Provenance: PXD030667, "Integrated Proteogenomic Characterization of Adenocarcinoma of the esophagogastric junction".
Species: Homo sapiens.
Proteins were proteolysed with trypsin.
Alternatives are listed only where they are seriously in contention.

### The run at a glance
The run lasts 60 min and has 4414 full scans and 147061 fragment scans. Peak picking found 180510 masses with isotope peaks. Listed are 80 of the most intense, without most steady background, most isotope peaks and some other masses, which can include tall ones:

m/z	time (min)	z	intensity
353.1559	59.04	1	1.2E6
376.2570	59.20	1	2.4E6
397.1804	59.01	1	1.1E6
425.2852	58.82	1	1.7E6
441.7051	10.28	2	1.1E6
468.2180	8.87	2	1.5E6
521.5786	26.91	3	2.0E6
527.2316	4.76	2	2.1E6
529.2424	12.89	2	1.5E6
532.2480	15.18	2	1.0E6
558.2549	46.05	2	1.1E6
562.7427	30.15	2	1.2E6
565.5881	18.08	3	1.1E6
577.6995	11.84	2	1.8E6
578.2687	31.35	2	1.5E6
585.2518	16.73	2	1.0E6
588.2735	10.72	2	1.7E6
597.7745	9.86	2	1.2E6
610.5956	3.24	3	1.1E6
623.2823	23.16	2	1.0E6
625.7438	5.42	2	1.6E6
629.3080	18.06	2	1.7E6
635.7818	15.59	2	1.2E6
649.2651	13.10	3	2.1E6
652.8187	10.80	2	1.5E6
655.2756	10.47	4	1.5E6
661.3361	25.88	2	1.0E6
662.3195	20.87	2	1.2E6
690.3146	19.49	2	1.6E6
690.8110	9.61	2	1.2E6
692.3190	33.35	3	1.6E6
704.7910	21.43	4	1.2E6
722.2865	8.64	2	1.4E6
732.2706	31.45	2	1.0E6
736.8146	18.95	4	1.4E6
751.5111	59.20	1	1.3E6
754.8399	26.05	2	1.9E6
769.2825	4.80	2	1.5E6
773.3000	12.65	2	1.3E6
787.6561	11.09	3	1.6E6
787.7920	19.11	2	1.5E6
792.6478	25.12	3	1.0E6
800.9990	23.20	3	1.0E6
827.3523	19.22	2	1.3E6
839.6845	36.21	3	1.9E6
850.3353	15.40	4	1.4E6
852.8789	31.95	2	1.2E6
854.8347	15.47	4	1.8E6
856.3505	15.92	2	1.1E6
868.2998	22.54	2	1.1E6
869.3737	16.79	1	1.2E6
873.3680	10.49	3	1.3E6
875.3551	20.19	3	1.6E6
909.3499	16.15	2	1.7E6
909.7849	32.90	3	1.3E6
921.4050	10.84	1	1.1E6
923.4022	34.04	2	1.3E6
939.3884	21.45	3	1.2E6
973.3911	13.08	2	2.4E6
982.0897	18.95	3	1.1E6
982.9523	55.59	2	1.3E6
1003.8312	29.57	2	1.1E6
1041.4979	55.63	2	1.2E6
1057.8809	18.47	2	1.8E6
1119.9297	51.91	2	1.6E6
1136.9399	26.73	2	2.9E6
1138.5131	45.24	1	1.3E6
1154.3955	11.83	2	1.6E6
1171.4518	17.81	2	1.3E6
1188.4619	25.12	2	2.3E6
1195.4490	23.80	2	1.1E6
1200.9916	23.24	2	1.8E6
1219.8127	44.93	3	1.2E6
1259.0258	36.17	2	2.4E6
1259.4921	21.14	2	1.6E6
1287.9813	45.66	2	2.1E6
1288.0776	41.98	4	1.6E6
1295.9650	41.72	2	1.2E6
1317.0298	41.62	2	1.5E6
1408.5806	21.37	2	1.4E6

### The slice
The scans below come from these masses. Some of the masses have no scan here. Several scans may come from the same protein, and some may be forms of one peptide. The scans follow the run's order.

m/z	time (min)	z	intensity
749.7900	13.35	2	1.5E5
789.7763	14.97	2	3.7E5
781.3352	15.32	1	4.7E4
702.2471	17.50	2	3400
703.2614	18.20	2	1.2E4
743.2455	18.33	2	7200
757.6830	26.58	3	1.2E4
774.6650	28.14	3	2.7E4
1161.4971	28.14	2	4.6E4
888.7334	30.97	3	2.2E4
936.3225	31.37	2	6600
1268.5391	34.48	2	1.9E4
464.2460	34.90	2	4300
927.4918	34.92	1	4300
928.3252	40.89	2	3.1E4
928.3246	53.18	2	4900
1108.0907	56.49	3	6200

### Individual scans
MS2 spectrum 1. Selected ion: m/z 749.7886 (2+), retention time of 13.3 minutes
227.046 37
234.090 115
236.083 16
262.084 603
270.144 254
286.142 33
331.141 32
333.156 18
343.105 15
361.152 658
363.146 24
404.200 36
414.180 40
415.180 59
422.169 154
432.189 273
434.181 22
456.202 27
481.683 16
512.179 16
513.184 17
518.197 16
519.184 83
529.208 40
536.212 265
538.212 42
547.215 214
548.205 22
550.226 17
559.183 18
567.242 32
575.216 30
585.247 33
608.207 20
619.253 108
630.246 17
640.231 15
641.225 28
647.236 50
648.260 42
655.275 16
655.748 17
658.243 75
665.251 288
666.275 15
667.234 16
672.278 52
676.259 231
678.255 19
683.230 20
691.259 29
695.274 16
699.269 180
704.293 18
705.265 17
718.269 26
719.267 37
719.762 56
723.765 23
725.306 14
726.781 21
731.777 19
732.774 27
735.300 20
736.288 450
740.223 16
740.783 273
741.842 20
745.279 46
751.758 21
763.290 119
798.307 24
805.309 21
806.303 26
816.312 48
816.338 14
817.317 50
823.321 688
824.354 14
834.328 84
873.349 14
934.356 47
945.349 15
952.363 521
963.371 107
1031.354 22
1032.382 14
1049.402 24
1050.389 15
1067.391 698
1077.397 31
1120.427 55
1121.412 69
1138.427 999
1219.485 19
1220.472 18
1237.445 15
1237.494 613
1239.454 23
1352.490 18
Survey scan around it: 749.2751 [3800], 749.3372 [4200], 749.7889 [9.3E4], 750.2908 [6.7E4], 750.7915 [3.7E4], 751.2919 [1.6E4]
Peaks accounted for: a2+ (234.090), b2+ (262.084), internal C[+57.0215]VA (331.141), a3+ (333.156), b3+ (361.152), b4-H2O+ (414.180), internal VADE (415.180), y3+ (422.169), b4+ (432.189), y4-H2O+ (518.197), y4-NH3+ (519.184), b5-H2O+ (529.208), y4+ (536.212), b5+ (547.215), y11++ (619.253), y5-H2O+ (647.236), a6+ (648.260), b6-H2O+ (658.243), y5+ (665.251), b6+ (676.259), y12++ (699.269), y6-NH3+ (719.267), a7+ (735.300), y6+ (736.288), precursor-H2O++ (740.783), b7-H2O+ (745.279), b7+ (763.290), y7-H2O+ (805.309), y7-NH3+ (806.303), b8-H2O+ (816.312), b8-H2O+ isotope (817.317), y7+ (823.321), b8+ (834.328), y8-H2O+ (934.356), b9-H2O+ (945.349), y8+ (952.363), b9+ (963.371), y9+ (1067.391), y10-H2O+ (1120.427), y10-NH3+ (1121.412), y10+ (1138.427), y11-H2O+ (1219.485), y11-NH3+ (1220.472), b11+ (1237.445), y11+ (1237.494)
Interpretation: TC[+57.0215]VADESAENC[+57.0215]DK (99%)
Source protein: Albumin (ALB, P02768)

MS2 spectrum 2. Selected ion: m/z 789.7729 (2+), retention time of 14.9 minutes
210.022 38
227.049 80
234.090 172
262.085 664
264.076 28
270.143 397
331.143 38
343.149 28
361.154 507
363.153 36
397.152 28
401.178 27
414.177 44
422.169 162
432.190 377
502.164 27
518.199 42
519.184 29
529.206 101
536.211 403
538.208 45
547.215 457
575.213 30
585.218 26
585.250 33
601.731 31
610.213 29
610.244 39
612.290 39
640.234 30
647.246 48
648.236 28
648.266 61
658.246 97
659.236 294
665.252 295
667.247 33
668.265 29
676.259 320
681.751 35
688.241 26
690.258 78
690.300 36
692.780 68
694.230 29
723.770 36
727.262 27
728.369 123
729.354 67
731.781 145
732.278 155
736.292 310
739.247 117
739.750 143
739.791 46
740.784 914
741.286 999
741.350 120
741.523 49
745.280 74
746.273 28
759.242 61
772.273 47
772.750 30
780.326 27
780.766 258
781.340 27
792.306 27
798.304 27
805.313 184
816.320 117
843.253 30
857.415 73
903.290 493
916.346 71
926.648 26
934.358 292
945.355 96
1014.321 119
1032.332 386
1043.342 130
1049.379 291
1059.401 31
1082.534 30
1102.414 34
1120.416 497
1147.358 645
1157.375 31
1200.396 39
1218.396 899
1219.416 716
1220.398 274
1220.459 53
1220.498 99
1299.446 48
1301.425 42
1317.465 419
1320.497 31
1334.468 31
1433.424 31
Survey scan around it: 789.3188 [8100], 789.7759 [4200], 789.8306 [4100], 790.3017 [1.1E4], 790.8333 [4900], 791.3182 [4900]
Compared with scan 1, the neutral mass is about 79.97 Da heavier. Shared peaks include that scan's b3+, b4+, b5+, b6+, y3+, y4+, y5+ and y6+. Shifted by that mass: scan 1's b7+ to 843.253, b9+ to 1043.342, y7+ to 903.290, y8+ to 1032.332, y9+ to 1147.358.
Peaks accounted for: a2+ (234.090), b2+ (262.085), internal C[+57.0215]VA (331.143), b3+ (361.154), b4-H2O+ (414.177), y3+ (422.169), b4+ (432.190), y4-H2O+ (518.199), y4-NH3+ (519.184), b5-H2O+ (529.206), y4+ (536.211), b5+ (547.215), y11-H3PO4++ (610.244), y5-H2O+ (647.246), a6+ (648.266), b6-H2O+ (658.246), y11++ (659.236), y5+ (665.252), b6+ (676.259), y12-H3PO4++ (690.258), y6+ (736.292), y12++ (739.247), y12++ isotope (739.750), precursor-H3PO4++ (740.784), precursor-H3PO4++ isotope (741.286), b7-H3PO4+ (745.280), precursor-H2O++ (780.766), y7-H3PO4+ (805.313), b8-H3PO4+ (816.320), b7+ (843.253), y7+ (903.290), y8-H3PO4+ (934.358), b9-H3PO4+ (945.355), y8-H2O+ (1014.321), y8+ (1032.332), b9+ (1043.342), y9-H3PO4+ (1049.379), b10-H3PO4+ (1059.401), y10-H3PO4+ (1120.416), y9+ (1147.358), b10+ (1157.375), y10+ (1218.396), y11-H2O+ (1299.446), y11+ (1317.465), b12-H3PO4+ (1334.468)
Interpretation: TC[+57.0215]VADES[+79.9663]AENC[+57.0215]DK (99%)
Source protein: Albumin (ALB, P02768)

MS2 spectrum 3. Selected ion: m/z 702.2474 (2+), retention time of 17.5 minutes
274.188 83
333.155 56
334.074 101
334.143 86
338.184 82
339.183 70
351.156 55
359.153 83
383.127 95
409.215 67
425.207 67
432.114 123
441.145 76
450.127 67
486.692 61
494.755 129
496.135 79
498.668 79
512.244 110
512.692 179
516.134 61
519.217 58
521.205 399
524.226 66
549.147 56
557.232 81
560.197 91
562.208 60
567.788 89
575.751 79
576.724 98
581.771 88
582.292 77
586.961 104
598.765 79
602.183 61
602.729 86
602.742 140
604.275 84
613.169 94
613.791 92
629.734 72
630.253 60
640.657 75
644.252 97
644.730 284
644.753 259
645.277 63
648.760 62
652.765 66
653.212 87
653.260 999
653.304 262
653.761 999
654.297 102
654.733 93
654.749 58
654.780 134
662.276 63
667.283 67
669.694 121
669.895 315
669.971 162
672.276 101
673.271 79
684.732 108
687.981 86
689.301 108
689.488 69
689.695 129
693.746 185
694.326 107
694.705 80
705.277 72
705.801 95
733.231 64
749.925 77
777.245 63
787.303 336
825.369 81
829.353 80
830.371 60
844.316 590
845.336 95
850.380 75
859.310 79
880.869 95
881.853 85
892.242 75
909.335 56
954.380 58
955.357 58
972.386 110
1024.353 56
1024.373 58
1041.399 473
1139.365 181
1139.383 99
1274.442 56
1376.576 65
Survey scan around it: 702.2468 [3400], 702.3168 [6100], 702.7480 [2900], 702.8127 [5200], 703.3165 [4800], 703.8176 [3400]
Peaks accounted for: b3-H3PO4+ (334.143), y3+ (425.207), b3+ (432.114), y8++ (486.692), y4+ (512.244), b5-H3PO4+ (519.217), y9-H3PO4++ (521.205), y10-H3PO4++ (602.742), precursor-H3PO4++ (653.260), precursor-H3PO4++ isotope (653.761), y5+ (672.276), precursor-NH3++ (693.746), y6+ (787.303), y7+ (844.316), b7+ (892.242), y8-H2O+ (954.380), y8-NH3+ (955.357), y8+ (972.386), y9-H3PO4+ (1041.399), y9+ (1139.383)
Interpretation: TYS[+79.9663]QGDC[+57.0215]SYSR (99%)
Source protein: DnaJ homolog subfamily C member 30, mitochondrial (DNAJC30, Q96LL9)

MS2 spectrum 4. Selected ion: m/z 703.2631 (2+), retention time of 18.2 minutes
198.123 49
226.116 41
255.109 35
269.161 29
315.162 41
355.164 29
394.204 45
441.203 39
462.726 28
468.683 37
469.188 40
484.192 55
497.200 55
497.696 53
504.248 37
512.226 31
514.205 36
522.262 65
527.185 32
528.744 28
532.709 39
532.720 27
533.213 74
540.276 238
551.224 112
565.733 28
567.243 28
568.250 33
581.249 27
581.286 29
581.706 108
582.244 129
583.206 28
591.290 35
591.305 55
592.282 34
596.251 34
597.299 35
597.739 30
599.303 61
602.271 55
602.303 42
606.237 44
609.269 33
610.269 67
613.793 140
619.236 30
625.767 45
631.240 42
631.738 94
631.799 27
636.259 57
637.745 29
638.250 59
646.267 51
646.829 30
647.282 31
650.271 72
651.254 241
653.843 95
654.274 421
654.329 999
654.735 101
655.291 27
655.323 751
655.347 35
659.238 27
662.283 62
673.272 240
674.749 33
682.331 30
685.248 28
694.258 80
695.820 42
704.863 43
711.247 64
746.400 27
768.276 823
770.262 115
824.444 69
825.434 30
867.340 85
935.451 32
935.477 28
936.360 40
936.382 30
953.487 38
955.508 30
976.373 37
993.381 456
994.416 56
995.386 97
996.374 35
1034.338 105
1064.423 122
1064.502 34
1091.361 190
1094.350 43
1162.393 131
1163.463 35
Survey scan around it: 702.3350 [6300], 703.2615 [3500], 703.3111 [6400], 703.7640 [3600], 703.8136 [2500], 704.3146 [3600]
Peaks accounted for: b3-H2O+ (226.116), b4+ (315.162), b6-H3PO4+ (441.203), y8-H3PO4++ (468.683), y8-H3PO4++ isotope (469.188), y9-H3PO4++ (497.200), y10-H3PO4++ (532.720), y4-H2O+ (533.213), b7-H3PO4+ (540.276), y4+ (551.224), y10++ (581.706), y11-H3PO4++ (582.244), b8-H3PO4+ (597.299), y12-H3PO4++ (625.767), y11++ (631.240), b7+ (638.250), precursor-H3PO4++ (654.274), y12++ (674.749), precursor-H2O++ (694.258), y5+ (711.247), y6+ (768.276), y7+ (867.340), y8-H3PO4+ (936.360), y9-H3PO4+ (993.381), y8+ (1034.338), y10-H3PO4+ (1064.423), y9+ (1091.361), y10+ (1162.393)
Interpretation: GSVAGS[+79.9663]VGC[+57.0215]C[+57.0215]SER (99%)
Source protein: Desmocollin-2 (DSC2, Q02487)

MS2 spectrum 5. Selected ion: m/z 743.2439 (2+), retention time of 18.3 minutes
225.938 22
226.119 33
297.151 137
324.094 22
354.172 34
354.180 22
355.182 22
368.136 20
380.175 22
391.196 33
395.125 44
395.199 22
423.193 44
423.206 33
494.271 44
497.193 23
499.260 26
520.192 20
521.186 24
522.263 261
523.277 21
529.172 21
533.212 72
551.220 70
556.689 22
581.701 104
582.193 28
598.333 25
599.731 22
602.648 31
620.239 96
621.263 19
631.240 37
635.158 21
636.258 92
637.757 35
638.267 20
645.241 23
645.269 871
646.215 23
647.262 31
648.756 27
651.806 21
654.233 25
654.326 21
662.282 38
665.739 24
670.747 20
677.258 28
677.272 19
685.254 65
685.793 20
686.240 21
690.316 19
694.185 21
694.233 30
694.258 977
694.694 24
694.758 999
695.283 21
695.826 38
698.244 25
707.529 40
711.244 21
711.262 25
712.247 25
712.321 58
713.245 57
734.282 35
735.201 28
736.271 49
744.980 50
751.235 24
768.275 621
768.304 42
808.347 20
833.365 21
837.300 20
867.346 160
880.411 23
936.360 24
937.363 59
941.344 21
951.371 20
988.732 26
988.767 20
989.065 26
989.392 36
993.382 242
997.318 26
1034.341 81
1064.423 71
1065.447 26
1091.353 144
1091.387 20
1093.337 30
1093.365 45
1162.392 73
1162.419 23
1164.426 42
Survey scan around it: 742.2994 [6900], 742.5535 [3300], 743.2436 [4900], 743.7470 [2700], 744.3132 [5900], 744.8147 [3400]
Compared with scan 4, the neutral mass is about 79.96 Da heavier. Recurring here: that scan's y5+, y6+, y7+, y8+, y9+, y10+, y10++ and y11++. Shifted by that mass: that scan's b4+ to 395.125.
Peaks accounted for: b3-H3PO4+ (226.119), b4-H3PO4+ (297.151), b3+ (324.094), b5-H3PO4+ (354.180), y3+ (391.196), b4+ (395.125), y9-H3PO4++ (497.193), b6-H3PO4+ (521.186), y4-H2O+ (533.212), y4+ (551.220), y10++ (581.701), b7-H3PO4+ (620.239), y11++ (631.240), y12-H3PO4++ (665.739), b8-H3PO4+ (677.272), y5-NH3+ (694.233), precursor-H3PO4++ (694.258), precursor-H3PO4++ isotope (694.758), y5+ (711.262), y6-NH3+ (751.235), y6+ (768.275), b9-H3PO4+ (837.300), y7+ (867.346), y8-H3PO4+ (936.360), y9-H3PO4+ (993.382), b10-H3PO4+ (997.318), y8+ (1034.341), y10-H3PO4+ (1064.423), y9+ (1091.353), y10+ (1162.392)
Interpretation: GS[+79.9663]VAGS[+79.9663]VGC[+57.0215]C[+57.0215]SER (99%)
Source protein: Desmocollin-2 (DSC2, Q02487)

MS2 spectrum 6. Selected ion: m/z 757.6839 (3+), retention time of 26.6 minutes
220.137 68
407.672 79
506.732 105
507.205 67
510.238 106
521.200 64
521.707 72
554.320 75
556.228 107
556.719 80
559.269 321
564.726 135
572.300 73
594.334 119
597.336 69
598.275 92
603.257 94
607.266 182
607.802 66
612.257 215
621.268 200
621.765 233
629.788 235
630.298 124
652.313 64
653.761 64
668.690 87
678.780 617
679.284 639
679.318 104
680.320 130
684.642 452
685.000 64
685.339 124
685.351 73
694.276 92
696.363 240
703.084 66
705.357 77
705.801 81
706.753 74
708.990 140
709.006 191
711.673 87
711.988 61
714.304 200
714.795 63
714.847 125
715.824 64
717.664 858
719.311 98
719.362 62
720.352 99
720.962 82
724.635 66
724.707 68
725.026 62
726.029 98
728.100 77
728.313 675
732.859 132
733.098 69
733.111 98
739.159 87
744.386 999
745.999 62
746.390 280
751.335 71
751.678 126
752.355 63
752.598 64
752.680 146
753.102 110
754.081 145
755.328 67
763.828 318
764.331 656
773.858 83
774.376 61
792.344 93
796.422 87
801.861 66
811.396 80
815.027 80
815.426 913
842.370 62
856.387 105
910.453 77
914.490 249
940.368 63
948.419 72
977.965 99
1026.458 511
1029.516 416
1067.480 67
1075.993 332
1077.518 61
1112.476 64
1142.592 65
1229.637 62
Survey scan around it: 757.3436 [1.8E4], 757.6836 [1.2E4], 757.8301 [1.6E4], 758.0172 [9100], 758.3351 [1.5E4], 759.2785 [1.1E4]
Peaks accounted for: none made
Interpretation: none found

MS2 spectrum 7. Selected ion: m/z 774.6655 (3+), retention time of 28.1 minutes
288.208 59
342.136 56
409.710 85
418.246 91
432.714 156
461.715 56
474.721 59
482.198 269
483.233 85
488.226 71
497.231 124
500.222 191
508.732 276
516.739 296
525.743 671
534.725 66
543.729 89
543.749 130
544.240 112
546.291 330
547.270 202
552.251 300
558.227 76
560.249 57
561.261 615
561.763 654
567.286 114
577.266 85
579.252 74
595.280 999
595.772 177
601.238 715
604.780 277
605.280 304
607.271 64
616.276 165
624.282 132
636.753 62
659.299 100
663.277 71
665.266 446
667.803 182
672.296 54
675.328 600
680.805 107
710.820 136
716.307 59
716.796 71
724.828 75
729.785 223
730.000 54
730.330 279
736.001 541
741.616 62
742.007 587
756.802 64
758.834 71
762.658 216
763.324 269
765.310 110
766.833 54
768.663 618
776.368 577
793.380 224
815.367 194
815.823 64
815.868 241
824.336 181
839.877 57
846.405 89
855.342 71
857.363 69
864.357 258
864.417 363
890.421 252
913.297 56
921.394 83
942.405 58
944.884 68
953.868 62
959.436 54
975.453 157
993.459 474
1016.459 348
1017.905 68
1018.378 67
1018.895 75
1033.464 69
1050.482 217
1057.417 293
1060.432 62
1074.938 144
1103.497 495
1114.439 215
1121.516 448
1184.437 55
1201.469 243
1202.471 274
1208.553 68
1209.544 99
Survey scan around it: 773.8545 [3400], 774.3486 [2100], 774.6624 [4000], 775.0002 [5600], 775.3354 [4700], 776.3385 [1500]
Peaks accounted for: b8++ (432.714), b4+ (482.198), b9-H2O++ (488.226), b9++ (497.231), y9-H3PO4++ (508.732), b10-H2O++ (516.739), b10++ (525.743), y4+ (546.291), b11-H2O++ (552.251), b11++ (561.261), b11++ isotope (561.763), a5+ (567.286), b5-H2O+ (577.266), b5+ (595.280), b12-H2O++ (595.772), y10++ (601.238), b12++ (604.780), b12++ isotope (605.280), y12-H3PO4++ (616.276), b13-H2O++ (624.282), y11++ (636.753), y12++ (665.266), b14-H3PO4++ (667.803), y5+ (675.328), y13-H3PO4++ (680.805), y14-H3PO4++ (716.307), b14++ (716.796), b15-H3PO4++ (724.828), y13++ (729.785), precursor-H3PO4+++ (742.007), y14-NH3++ (756.802), y14++ (765.310), y15-H3PO4++ (766.833), precursor-H2O+++ (768.663), y6+ (776.368), b7+ (793.380), y16-H3PO4++ (815.367), y15++ (815.823), y16-H3PO4++ isotope (815.868), b16++ (824.336), b17-H3PO4++ (839.877), b8-H2O+ (846.405), y16-H2O++ (855.342), y16++ (864.357), b8+ (864.417), y7+ (890.421), y8-H3PO4+ (959.436), b9-H2O+ (975.453), b9+ (993.459), y9-H3PO4+ (1016.459), b19++ (1017.905), b10-NH3+ (1033.464), b10+ (1050.482), y8+ (1057.417), b11-H2O+ (1103.497), y9+ (1114.439), b11+ (1121.516), y10-NH3+ (1184.437), y10+ (1201.469), y10+ isotope (1202.471), b12+ (1208.553)
Interpretation: ESQHIPTAEGASGS[+79.9663]NTEEEIR (99%)
Source protein: KN motif and ankyrin repeat domain-containing protein 2 (KANK2, Q63ZY3)

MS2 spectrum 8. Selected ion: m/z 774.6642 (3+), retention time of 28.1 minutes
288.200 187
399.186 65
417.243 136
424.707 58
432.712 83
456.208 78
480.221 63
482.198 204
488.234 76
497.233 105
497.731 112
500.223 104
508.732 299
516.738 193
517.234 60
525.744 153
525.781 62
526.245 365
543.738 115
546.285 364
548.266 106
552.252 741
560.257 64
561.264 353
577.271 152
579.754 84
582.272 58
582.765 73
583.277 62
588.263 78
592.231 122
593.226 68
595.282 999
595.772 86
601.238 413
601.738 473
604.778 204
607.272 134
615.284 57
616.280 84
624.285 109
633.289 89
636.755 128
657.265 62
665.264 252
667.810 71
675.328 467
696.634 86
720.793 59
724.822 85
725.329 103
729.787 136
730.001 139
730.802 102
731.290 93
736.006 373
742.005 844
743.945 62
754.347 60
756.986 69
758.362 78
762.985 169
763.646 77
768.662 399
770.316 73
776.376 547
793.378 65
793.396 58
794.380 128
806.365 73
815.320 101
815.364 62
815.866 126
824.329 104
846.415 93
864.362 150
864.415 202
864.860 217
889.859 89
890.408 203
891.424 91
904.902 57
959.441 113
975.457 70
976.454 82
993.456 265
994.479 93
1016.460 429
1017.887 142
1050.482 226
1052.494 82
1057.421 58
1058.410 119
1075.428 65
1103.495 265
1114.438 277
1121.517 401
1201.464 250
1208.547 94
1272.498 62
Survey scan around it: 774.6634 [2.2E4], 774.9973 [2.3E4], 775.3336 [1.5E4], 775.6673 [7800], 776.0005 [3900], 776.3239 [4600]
Same precursor as scan 7 and at about the same time. Shared peaks include scan 7's y8+, y9+, y10+, y10++, y11++, y12++, y13++ and y16++.
Peaks accounted for: y2+ (288.200), internal PTAE (399.186), y3+ (417.243), b8++ (432.712), internal PTAEG (456.208), y8-H3PO4++ (480.221), b4+ (482.198), b9-H2O++ (488.234), b9++ (497.233), b9++ isotope (497.731), y9-H3PO4++ (508.732), b10-H2O++ (516.738), b10-NH3++ (517.234), b10++ (525.744), y4+ (546.285), b11-H2O++ (552.252), b11++ (561.264), b5-H2O+ (577.271), y10-H2O++ (592.231), b5+ (595.282), b12-H2O++ (595.772), y10++ (601.238), y10++ isotope (601.738), b12++ (604.778), y12-H3PO4++ (616.280), b13-H2O++ (624.285), b13++ (633.289), y11++ (636.755), y12++ (665.264), y5+ (675.328), b15-H3PO4++ (724.822), b15-H3PO4++ isotope (725.329), y13++ (729.787), precursor-H3PO4+++ (742.005), y6-H2O+ (758.362), precursor-H2O+++ (768.662), y6+ (776.376), b7+ (793.378), b16-H2O++ (815.320), y16-H3PO4++ (815.364), b16++ (824.329), b8-H2O+ (846.415), y16++ (864.362), b8+ (864.415), y16++ isotope (864.860), y7+ (890.408), y8-H3PO4+ (959.441), b9-H2O+ (975.457), b9-H2O+ isotope (976.454), b9+ (993.456), y9-H3PO4+ (1016.460), b19++ (1017.887), b10+ (1050.482), y8+ (1057.421), b11-H2O+ (1103.495), y9+ (1114.438), b11+ (1121.517), y10+ (1201.464), b12+ (1208.547), y11+ (1272.498)
Interpretation: ESQHIPTAEGASGS[+79.9663]NTEEEIR (99%)
Source protein: KN motif and ankyrin repeat domain-containing protein 2 (KANK2, Q63ZY3)

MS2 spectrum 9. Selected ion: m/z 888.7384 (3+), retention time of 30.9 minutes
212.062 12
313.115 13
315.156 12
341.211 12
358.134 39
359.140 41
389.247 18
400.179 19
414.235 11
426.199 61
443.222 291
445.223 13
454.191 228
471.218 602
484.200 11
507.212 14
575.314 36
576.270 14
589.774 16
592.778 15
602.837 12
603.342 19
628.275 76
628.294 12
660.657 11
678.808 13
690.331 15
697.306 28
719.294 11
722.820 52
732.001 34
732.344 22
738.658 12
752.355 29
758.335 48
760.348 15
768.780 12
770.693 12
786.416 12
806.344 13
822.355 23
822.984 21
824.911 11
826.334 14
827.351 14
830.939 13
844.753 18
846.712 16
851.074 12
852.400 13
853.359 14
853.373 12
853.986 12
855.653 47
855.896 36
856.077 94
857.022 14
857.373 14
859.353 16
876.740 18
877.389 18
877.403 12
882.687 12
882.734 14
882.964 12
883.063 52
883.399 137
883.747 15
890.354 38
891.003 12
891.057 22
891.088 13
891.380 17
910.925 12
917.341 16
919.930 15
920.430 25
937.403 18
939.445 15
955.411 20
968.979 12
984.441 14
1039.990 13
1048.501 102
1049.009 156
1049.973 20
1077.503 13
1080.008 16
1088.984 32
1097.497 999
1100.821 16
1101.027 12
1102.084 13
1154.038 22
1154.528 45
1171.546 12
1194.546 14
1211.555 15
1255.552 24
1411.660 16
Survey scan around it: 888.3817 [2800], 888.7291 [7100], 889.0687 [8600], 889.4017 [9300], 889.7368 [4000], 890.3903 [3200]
Peaks accounted for: b4+ (358.134), y3+ (389.247), internal GDNI (400.179), a5+ (443.222), b5-NH3+ (454.191), b5+ (471.218), internal PEEQ (484.200), y5+ (575.314), y11++ (628.275), y12++ (678.808), y6+ (690.331), b7+ (697.306), y16++ (855.896), precursor-H3PO4+++ (856.077), precursor-H2O+++ (882.734), precursor-NH3+++ (883.063), precursor-NH3+++ isotope (883.399), y17-H2O++ (910.925), y17++ (919.930), y17++ isotope (920.430), b9-NH3+ (937.403), y18++ (984.441), y20-H3PO4++ (1048.501), y20-H3PO4++ isotope (1049.009), y20-NH3++ (1088.984), y20++ (1097.497), y21++ (1154.038), y11+ (1255.552)
Interpretation: AGDNIPEEQPVASTPTTVS[+79.9663]DGENKK (40%) or AGDNIPEEQPVASTPTT[+79.9663]VSDGENKK (25%) or AGDNIPEEQPVASTPT[+79.9663]TVSDGENKK (25%)
Source protein: Thioredoxin-related transmembrane protein 2 (TMX2, Q9Y320)

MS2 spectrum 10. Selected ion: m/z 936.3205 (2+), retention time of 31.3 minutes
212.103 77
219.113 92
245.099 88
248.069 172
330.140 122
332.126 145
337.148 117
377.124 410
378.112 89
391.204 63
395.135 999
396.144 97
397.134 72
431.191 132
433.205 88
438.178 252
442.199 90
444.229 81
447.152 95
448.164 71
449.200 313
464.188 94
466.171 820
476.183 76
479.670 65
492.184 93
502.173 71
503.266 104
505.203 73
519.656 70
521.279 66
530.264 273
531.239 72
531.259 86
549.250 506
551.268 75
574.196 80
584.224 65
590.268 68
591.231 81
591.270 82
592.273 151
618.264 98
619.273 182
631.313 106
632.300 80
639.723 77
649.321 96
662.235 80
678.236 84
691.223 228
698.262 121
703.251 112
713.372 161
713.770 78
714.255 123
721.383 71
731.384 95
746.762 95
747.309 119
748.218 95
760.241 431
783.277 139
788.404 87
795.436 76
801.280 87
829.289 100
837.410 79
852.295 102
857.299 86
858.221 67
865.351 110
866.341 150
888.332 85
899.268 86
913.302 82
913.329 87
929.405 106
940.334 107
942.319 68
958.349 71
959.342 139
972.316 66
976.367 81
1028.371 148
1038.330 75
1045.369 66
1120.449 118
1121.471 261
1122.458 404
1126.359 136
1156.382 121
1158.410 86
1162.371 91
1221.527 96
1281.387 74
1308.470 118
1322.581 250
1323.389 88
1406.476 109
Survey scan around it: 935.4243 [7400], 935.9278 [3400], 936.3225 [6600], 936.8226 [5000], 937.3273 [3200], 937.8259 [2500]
Peaks accounted for: b2+ (248.069), internal PM[+15.9949]S (332.126), b3-H2O+ (377.124), b3+ (395.135), a4+ (438.178), internal PM[+15.9949]SD (447.152), b4-H2O+ (448.164), b4+ (466.171), y6-H2O+ (531.239), y6+ (549.250), y7-H3PO4+ (618.264), internal PM[+15.9949]SDDE (691.223), y8-H3PO4+ (747.309), y9-H2O+ (942.319), b10+ (1156.382), y11+ (1162.371), y13-H3PO4+ (1308.470), b11+ (1323.389), y13+ (1406.476)
Interpretation: C[+57.0215]SFAPM[+15.9949]SDDES[+79.9663]PTSSSA (75%)
Source protein: KN motif and ankyrin repeat domain-containing protein 2 (KANK2, Q63ZY3), if the peptide is right

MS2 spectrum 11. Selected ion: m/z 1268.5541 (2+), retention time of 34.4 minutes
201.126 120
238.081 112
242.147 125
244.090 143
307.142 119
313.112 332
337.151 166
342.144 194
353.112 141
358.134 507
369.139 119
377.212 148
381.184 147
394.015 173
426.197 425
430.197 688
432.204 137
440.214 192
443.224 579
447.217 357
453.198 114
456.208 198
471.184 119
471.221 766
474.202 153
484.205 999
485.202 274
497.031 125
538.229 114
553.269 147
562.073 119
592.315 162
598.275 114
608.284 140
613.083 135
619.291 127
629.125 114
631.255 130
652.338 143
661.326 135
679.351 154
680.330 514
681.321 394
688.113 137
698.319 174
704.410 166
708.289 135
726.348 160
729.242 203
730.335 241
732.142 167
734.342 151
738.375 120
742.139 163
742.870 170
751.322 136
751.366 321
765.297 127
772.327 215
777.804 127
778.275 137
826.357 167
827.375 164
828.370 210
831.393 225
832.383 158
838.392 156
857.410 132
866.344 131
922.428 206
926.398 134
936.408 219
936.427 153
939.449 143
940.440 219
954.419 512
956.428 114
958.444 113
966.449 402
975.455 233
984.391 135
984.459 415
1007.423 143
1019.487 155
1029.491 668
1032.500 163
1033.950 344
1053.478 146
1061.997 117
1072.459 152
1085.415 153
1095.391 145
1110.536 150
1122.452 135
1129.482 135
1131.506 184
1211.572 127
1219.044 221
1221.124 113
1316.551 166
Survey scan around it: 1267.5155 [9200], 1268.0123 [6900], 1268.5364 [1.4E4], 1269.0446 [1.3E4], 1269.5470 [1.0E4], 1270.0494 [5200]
Peaks accounted for: b3+ (244.090), b4+ (358.134), y4-NH3+ (430.197), internal DNIP (440.214), a5+ (443.224), y4+ (447.217), b5+ (471.221), internal PEEQ (484.205), y6+ (729.242), y7-H3PO4+ (730.335), y15-H3PO4++ (742.870), b8+ (826.357), y8-H3PO4+ (831.393), b9-H2O+ (936.408), b9+ (954.419), y19-H3PO4++ (984.459), y10-H3PO4+ (1029.491)
Interpretation: AGDNIPEEQPVASTPTTVS[+79.9663]DGENK (90%)
Source protein: Thioredoxin-related transmembrane protein 2 (TMX2, Q9Y320)

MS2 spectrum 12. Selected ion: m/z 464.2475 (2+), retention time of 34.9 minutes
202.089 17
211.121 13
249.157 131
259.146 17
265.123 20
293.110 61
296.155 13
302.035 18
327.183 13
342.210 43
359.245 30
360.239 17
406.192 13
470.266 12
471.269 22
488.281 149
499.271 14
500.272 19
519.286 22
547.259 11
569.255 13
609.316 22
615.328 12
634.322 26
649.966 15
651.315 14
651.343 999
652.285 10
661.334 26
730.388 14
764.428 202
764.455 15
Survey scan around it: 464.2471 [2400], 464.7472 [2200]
Peaks accounted for: a2+ (249.157), b2-H2O+ (259.146), internal YE (293.110), y3-NH3+ (342.210), internal LYE (406.192), y4-H2O+ (470.266), y4+ (488.281), b4+ (569.255), y5-NH3+ (634.322), y5+ (651.343), y6+ (764.428)
Interpretation: YLYEIAR (90%)
Source protein: Albumin (ALB, P02768)

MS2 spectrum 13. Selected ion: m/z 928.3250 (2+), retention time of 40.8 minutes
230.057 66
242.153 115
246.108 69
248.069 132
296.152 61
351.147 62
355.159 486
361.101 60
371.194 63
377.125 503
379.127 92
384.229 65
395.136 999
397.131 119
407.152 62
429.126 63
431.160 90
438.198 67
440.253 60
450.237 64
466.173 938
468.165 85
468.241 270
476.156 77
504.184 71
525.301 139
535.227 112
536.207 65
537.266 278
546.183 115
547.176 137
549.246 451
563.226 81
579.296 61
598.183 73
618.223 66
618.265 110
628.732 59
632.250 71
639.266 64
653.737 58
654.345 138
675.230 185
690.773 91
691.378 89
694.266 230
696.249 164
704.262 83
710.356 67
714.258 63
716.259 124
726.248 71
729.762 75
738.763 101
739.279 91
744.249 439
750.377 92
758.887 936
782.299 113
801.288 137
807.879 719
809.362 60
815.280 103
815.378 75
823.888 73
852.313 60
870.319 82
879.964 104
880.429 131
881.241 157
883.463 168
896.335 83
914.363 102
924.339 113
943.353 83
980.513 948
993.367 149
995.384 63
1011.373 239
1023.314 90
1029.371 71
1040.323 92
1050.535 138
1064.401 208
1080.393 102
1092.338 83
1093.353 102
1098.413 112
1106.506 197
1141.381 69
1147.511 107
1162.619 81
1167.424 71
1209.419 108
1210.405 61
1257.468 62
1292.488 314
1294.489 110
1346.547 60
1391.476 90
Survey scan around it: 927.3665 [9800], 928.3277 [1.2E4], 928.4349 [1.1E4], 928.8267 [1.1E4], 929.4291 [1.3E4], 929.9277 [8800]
Peaks accounted for: b2-H2O+ (230.057), y3-H2O+ (246.108), b2+ (248.069), y4+ (351.147), b3-H2O+ (377.125), b3+ (395.136), internal PMSD (431.160), b4+ (466.173), internal PMSDD (546.183), y6+ (549.246), b5+ (563.226), y7-H3PO4+ (618.265), internal PMSDDE (675.230), b6+ (694.266), y7+ (716.259), b8+ (896.335), b9+ (1011.373), y11-H3PO4+ (1064.401), b11-H3PO4+ (1209.419), y13-H3PO4+ (1292.488)
Interpretation: C[+57.0215]SFAPMSDDES[+79.9663]PTSSSA (95%) or C[+57.0215]SFAPMS[+79.9663]DDESPTSSSA (5%)
Source protein: KN motif and ankyrin repeat domain-containing protein 2 (KANK2, Q63ZY3)

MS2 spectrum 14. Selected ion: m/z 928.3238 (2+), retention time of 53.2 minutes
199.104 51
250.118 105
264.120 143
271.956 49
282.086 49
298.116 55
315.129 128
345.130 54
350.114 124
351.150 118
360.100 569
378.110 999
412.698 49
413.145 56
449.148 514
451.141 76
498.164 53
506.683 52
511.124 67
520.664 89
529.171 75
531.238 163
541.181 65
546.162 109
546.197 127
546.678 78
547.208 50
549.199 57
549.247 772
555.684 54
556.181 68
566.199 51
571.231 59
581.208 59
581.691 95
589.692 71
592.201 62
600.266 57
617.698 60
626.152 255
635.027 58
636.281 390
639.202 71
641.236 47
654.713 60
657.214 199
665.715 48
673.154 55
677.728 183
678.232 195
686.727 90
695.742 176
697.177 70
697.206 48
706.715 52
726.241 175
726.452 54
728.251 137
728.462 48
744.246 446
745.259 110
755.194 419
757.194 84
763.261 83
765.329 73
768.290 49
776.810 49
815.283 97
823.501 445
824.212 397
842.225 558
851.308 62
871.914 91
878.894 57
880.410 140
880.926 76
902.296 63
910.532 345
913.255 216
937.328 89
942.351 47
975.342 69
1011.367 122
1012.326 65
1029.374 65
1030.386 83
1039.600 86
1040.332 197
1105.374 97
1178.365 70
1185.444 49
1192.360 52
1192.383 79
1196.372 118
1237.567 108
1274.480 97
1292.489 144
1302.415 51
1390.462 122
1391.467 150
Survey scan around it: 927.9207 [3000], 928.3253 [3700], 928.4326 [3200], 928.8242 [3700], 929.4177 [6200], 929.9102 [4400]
Peaks accounted for: y3+ (264.120), y4+ (351.150), y6-H2O+ (531.238), y6+ (549.247), y7+ (636.281), y8+ (765.329), y13-H3PO4+ (1292.489), y13+ (1390.462), y13+ isotope (1391.467)
Interpretation: C[+57.0215]SFAPMS[+79.9663]DDESPTSSSA (45%) or C[+57.0215]SFAPMSDDES[+79.9663]PTSSSA (45%)
Source protein: KN motif and ankyrin repeat domain-containing protein 2 (KANK2, Q63ZY3)

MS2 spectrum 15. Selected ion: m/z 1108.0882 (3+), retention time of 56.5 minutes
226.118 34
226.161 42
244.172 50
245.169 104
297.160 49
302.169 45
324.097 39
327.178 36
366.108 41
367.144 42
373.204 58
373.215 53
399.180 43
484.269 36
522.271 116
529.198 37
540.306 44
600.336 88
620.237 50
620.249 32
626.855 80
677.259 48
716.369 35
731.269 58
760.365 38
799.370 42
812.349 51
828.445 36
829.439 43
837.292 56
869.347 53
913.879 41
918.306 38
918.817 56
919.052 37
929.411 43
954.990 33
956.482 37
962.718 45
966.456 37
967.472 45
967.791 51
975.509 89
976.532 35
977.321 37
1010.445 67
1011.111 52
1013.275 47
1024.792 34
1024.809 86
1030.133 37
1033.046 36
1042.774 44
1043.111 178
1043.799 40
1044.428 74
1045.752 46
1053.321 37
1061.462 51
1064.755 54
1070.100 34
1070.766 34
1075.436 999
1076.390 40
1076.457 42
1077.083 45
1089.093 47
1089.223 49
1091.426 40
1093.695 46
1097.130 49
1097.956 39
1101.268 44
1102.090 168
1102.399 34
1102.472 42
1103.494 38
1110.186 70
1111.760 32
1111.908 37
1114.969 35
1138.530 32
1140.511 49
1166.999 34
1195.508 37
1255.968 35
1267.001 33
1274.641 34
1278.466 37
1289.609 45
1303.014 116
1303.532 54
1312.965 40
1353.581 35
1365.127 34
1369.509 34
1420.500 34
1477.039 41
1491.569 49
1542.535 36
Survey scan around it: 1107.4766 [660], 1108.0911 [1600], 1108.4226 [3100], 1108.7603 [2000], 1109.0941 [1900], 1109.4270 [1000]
Peaks accounted for: b3-H3PO4+ (226.118), b4-H3PO4+ (297.160), b3+ (324.097), y3+ (373.204), y5+ (600.336), b7-H3PO4+ (620.249), b8-H3PO4+ (677.259), y7+ (828.445), b9-H3PO4+ (837.292), b16-H3PO4++ (918.306), y16++ (966.456), y8+ (975.509), b17++ (1024.809), b18++ (1053.321), precursor-H3PO4+++ (1075.436), precursor-H2O+++ (1102.090), precursor-NH3+++ (1102.399), y11+ (1274.641), y21++ (1303.014), b23-H3PO4++ (1312.965), y25-NH3++ (1491.569)
Interpretation: GS[+79.9663]VAGS[+79.9663]VGC[+57.0215]C[+57.0215]S[+79.9663]ERQEEDGLEFLDNLEPK (80%)
Source protein: Desmocollin-2 (DSC2, Q02487), if the peptide is right

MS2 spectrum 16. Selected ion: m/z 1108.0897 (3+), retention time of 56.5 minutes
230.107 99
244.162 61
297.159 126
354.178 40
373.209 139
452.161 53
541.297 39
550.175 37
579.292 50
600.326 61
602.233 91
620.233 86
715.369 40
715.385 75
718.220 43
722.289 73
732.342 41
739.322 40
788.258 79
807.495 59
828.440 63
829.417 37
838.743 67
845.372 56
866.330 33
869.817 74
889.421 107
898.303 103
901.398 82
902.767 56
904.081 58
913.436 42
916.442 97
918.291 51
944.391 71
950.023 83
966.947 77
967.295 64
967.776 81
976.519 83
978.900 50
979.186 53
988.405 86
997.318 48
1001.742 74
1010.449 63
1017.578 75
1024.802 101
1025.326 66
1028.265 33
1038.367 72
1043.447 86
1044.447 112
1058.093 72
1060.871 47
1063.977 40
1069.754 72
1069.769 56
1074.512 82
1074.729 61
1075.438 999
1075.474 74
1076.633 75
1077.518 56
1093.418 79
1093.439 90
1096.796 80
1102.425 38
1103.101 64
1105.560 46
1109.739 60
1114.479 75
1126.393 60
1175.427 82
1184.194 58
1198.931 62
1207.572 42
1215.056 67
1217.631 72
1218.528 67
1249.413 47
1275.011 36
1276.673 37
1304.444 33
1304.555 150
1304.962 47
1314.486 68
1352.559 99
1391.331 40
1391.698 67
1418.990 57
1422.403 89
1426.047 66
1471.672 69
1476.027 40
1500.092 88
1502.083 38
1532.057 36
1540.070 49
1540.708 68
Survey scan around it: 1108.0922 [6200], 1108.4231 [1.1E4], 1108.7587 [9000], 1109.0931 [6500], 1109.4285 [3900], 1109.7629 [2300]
Peaks accounted for: y2+ (244.162), b4-H3PO4+ (297.159), b5-H3PO4+ (354.178), y3+ (373.209), b5+ (452.161), y5+ (600.326), b7-H3PO4+ (620.233), y6+ (715.369), b7+ (718.220), y7+ (828.440), b15++ (902.767), b16-H3PO4++ (918.291), b16++ (967.295), b10-H3PO4+ (997.318), b17++ (1024.802), b19-H3PO4++ (1060.871), precursor-H3PO4+++ (1075.438), precursor-NH3+++ (1102.425), y18++ (1114.479), b21-H3PO4++ (1198.931), y10+ (1217.631), b22++ (1304.444), y22++ (1352.559), b12+ (1391.331), b24++ (1418.990), y25++ (1500.092), b26++ (1540.070)
Interpretation: GS[+79.9663]VAGS[+79.9663]VGC[+57.0215]C[+57.0215]S[+79.9663]ERQEEDGLEFLDNLEPK (85%)
Source protein: Desmocollin-2 (DSC2, Q02487)

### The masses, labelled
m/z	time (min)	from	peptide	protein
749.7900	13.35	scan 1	TC[+57.0215]VADESAENC[+57.0215]DK	ALB
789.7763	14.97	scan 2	TC[+57.0215]VADES[+79.9663]AENC[+57.0215]DK	ALB
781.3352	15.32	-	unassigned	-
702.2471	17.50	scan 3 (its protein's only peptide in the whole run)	TYS[+79.9663]QGDC[+57.0215]SYSR	DNAJC30 (rests on one peptide)
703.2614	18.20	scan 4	GSVAGS[+79.9663]VGC[+57.0215]C[+57.0215]SER	DSC2
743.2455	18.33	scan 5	GS[+79.9663]VAGS[+79.9663]VGC[+57.0215]C[+57.0215]SER	DSC2
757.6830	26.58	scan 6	unassigned	-
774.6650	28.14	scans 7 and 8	ESQHIPTAEGASGS[+79.9663]NTEEEIR	KANK2
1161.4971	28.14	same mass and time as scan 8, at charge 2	ESQHIPTAEGASGS[+79.9663]NTEEEIR	KANK2
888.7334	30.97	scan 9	AGDNIPEEQPVASTPTTVS[+79.9663]DGENKK (site uncertain)	TMX2
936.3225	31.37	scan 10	C[+57.0215]SFAPM[+15.9949]SDDES[+79.9663]PTSSSA (uncertain)	KANK2, if the peptide is right
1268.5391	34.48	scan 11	AGDNIPEEQPVASTPTTVS[+79.9663]DGENK	TMX2
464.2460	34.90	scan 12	YLYEIAR	ALB
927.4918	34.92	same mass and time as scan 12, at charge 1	YLYEIAR	ALB
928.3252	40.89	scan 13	C[+57.0215]SFAPMSDDES[+79.9663]PTSSSA (site uncertain)	KANK2
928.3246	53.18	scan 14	C[+57.0215]SFAPMS[+79.9663]DDESPTSSSA (site uncertain)	KANK2
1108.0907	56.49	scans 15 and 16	GS[+79.9663]VAGS[+79.9663]VGC[+57.0215]C[+57.0215]S[+79.9663]ERQEEDGLEFLDNLEPK	DSC2

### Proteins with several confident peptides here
- Scans 1, 2 and 12: 2 peptides of Albumin (ALB, P02768). These scans cover residues 76-88 and 162-168 of its 609 residues.
- Scans 4, 5 and 16: 2 peptides of Desmocollin-2 (DSC2, Q02487). These scans cover residues 863-890 of its 901 residues. Scan 15 may belong here too.
- Scans 7, 8, 13 and 14: 2 peptides of KN motif and ankyrin repeat domain-containing protein 2 (KANK2, Q63ZY3). These scans cover residues 567-587 and 833-849 of its 851 residues. Scan 10 may belong here too.
- Scans 9 and 11: 2 peptides of Thioredoxin-related transmembrane protein 2 (TMX2, Q9Y320). These scans cover residues 270-294 of its 296 residues.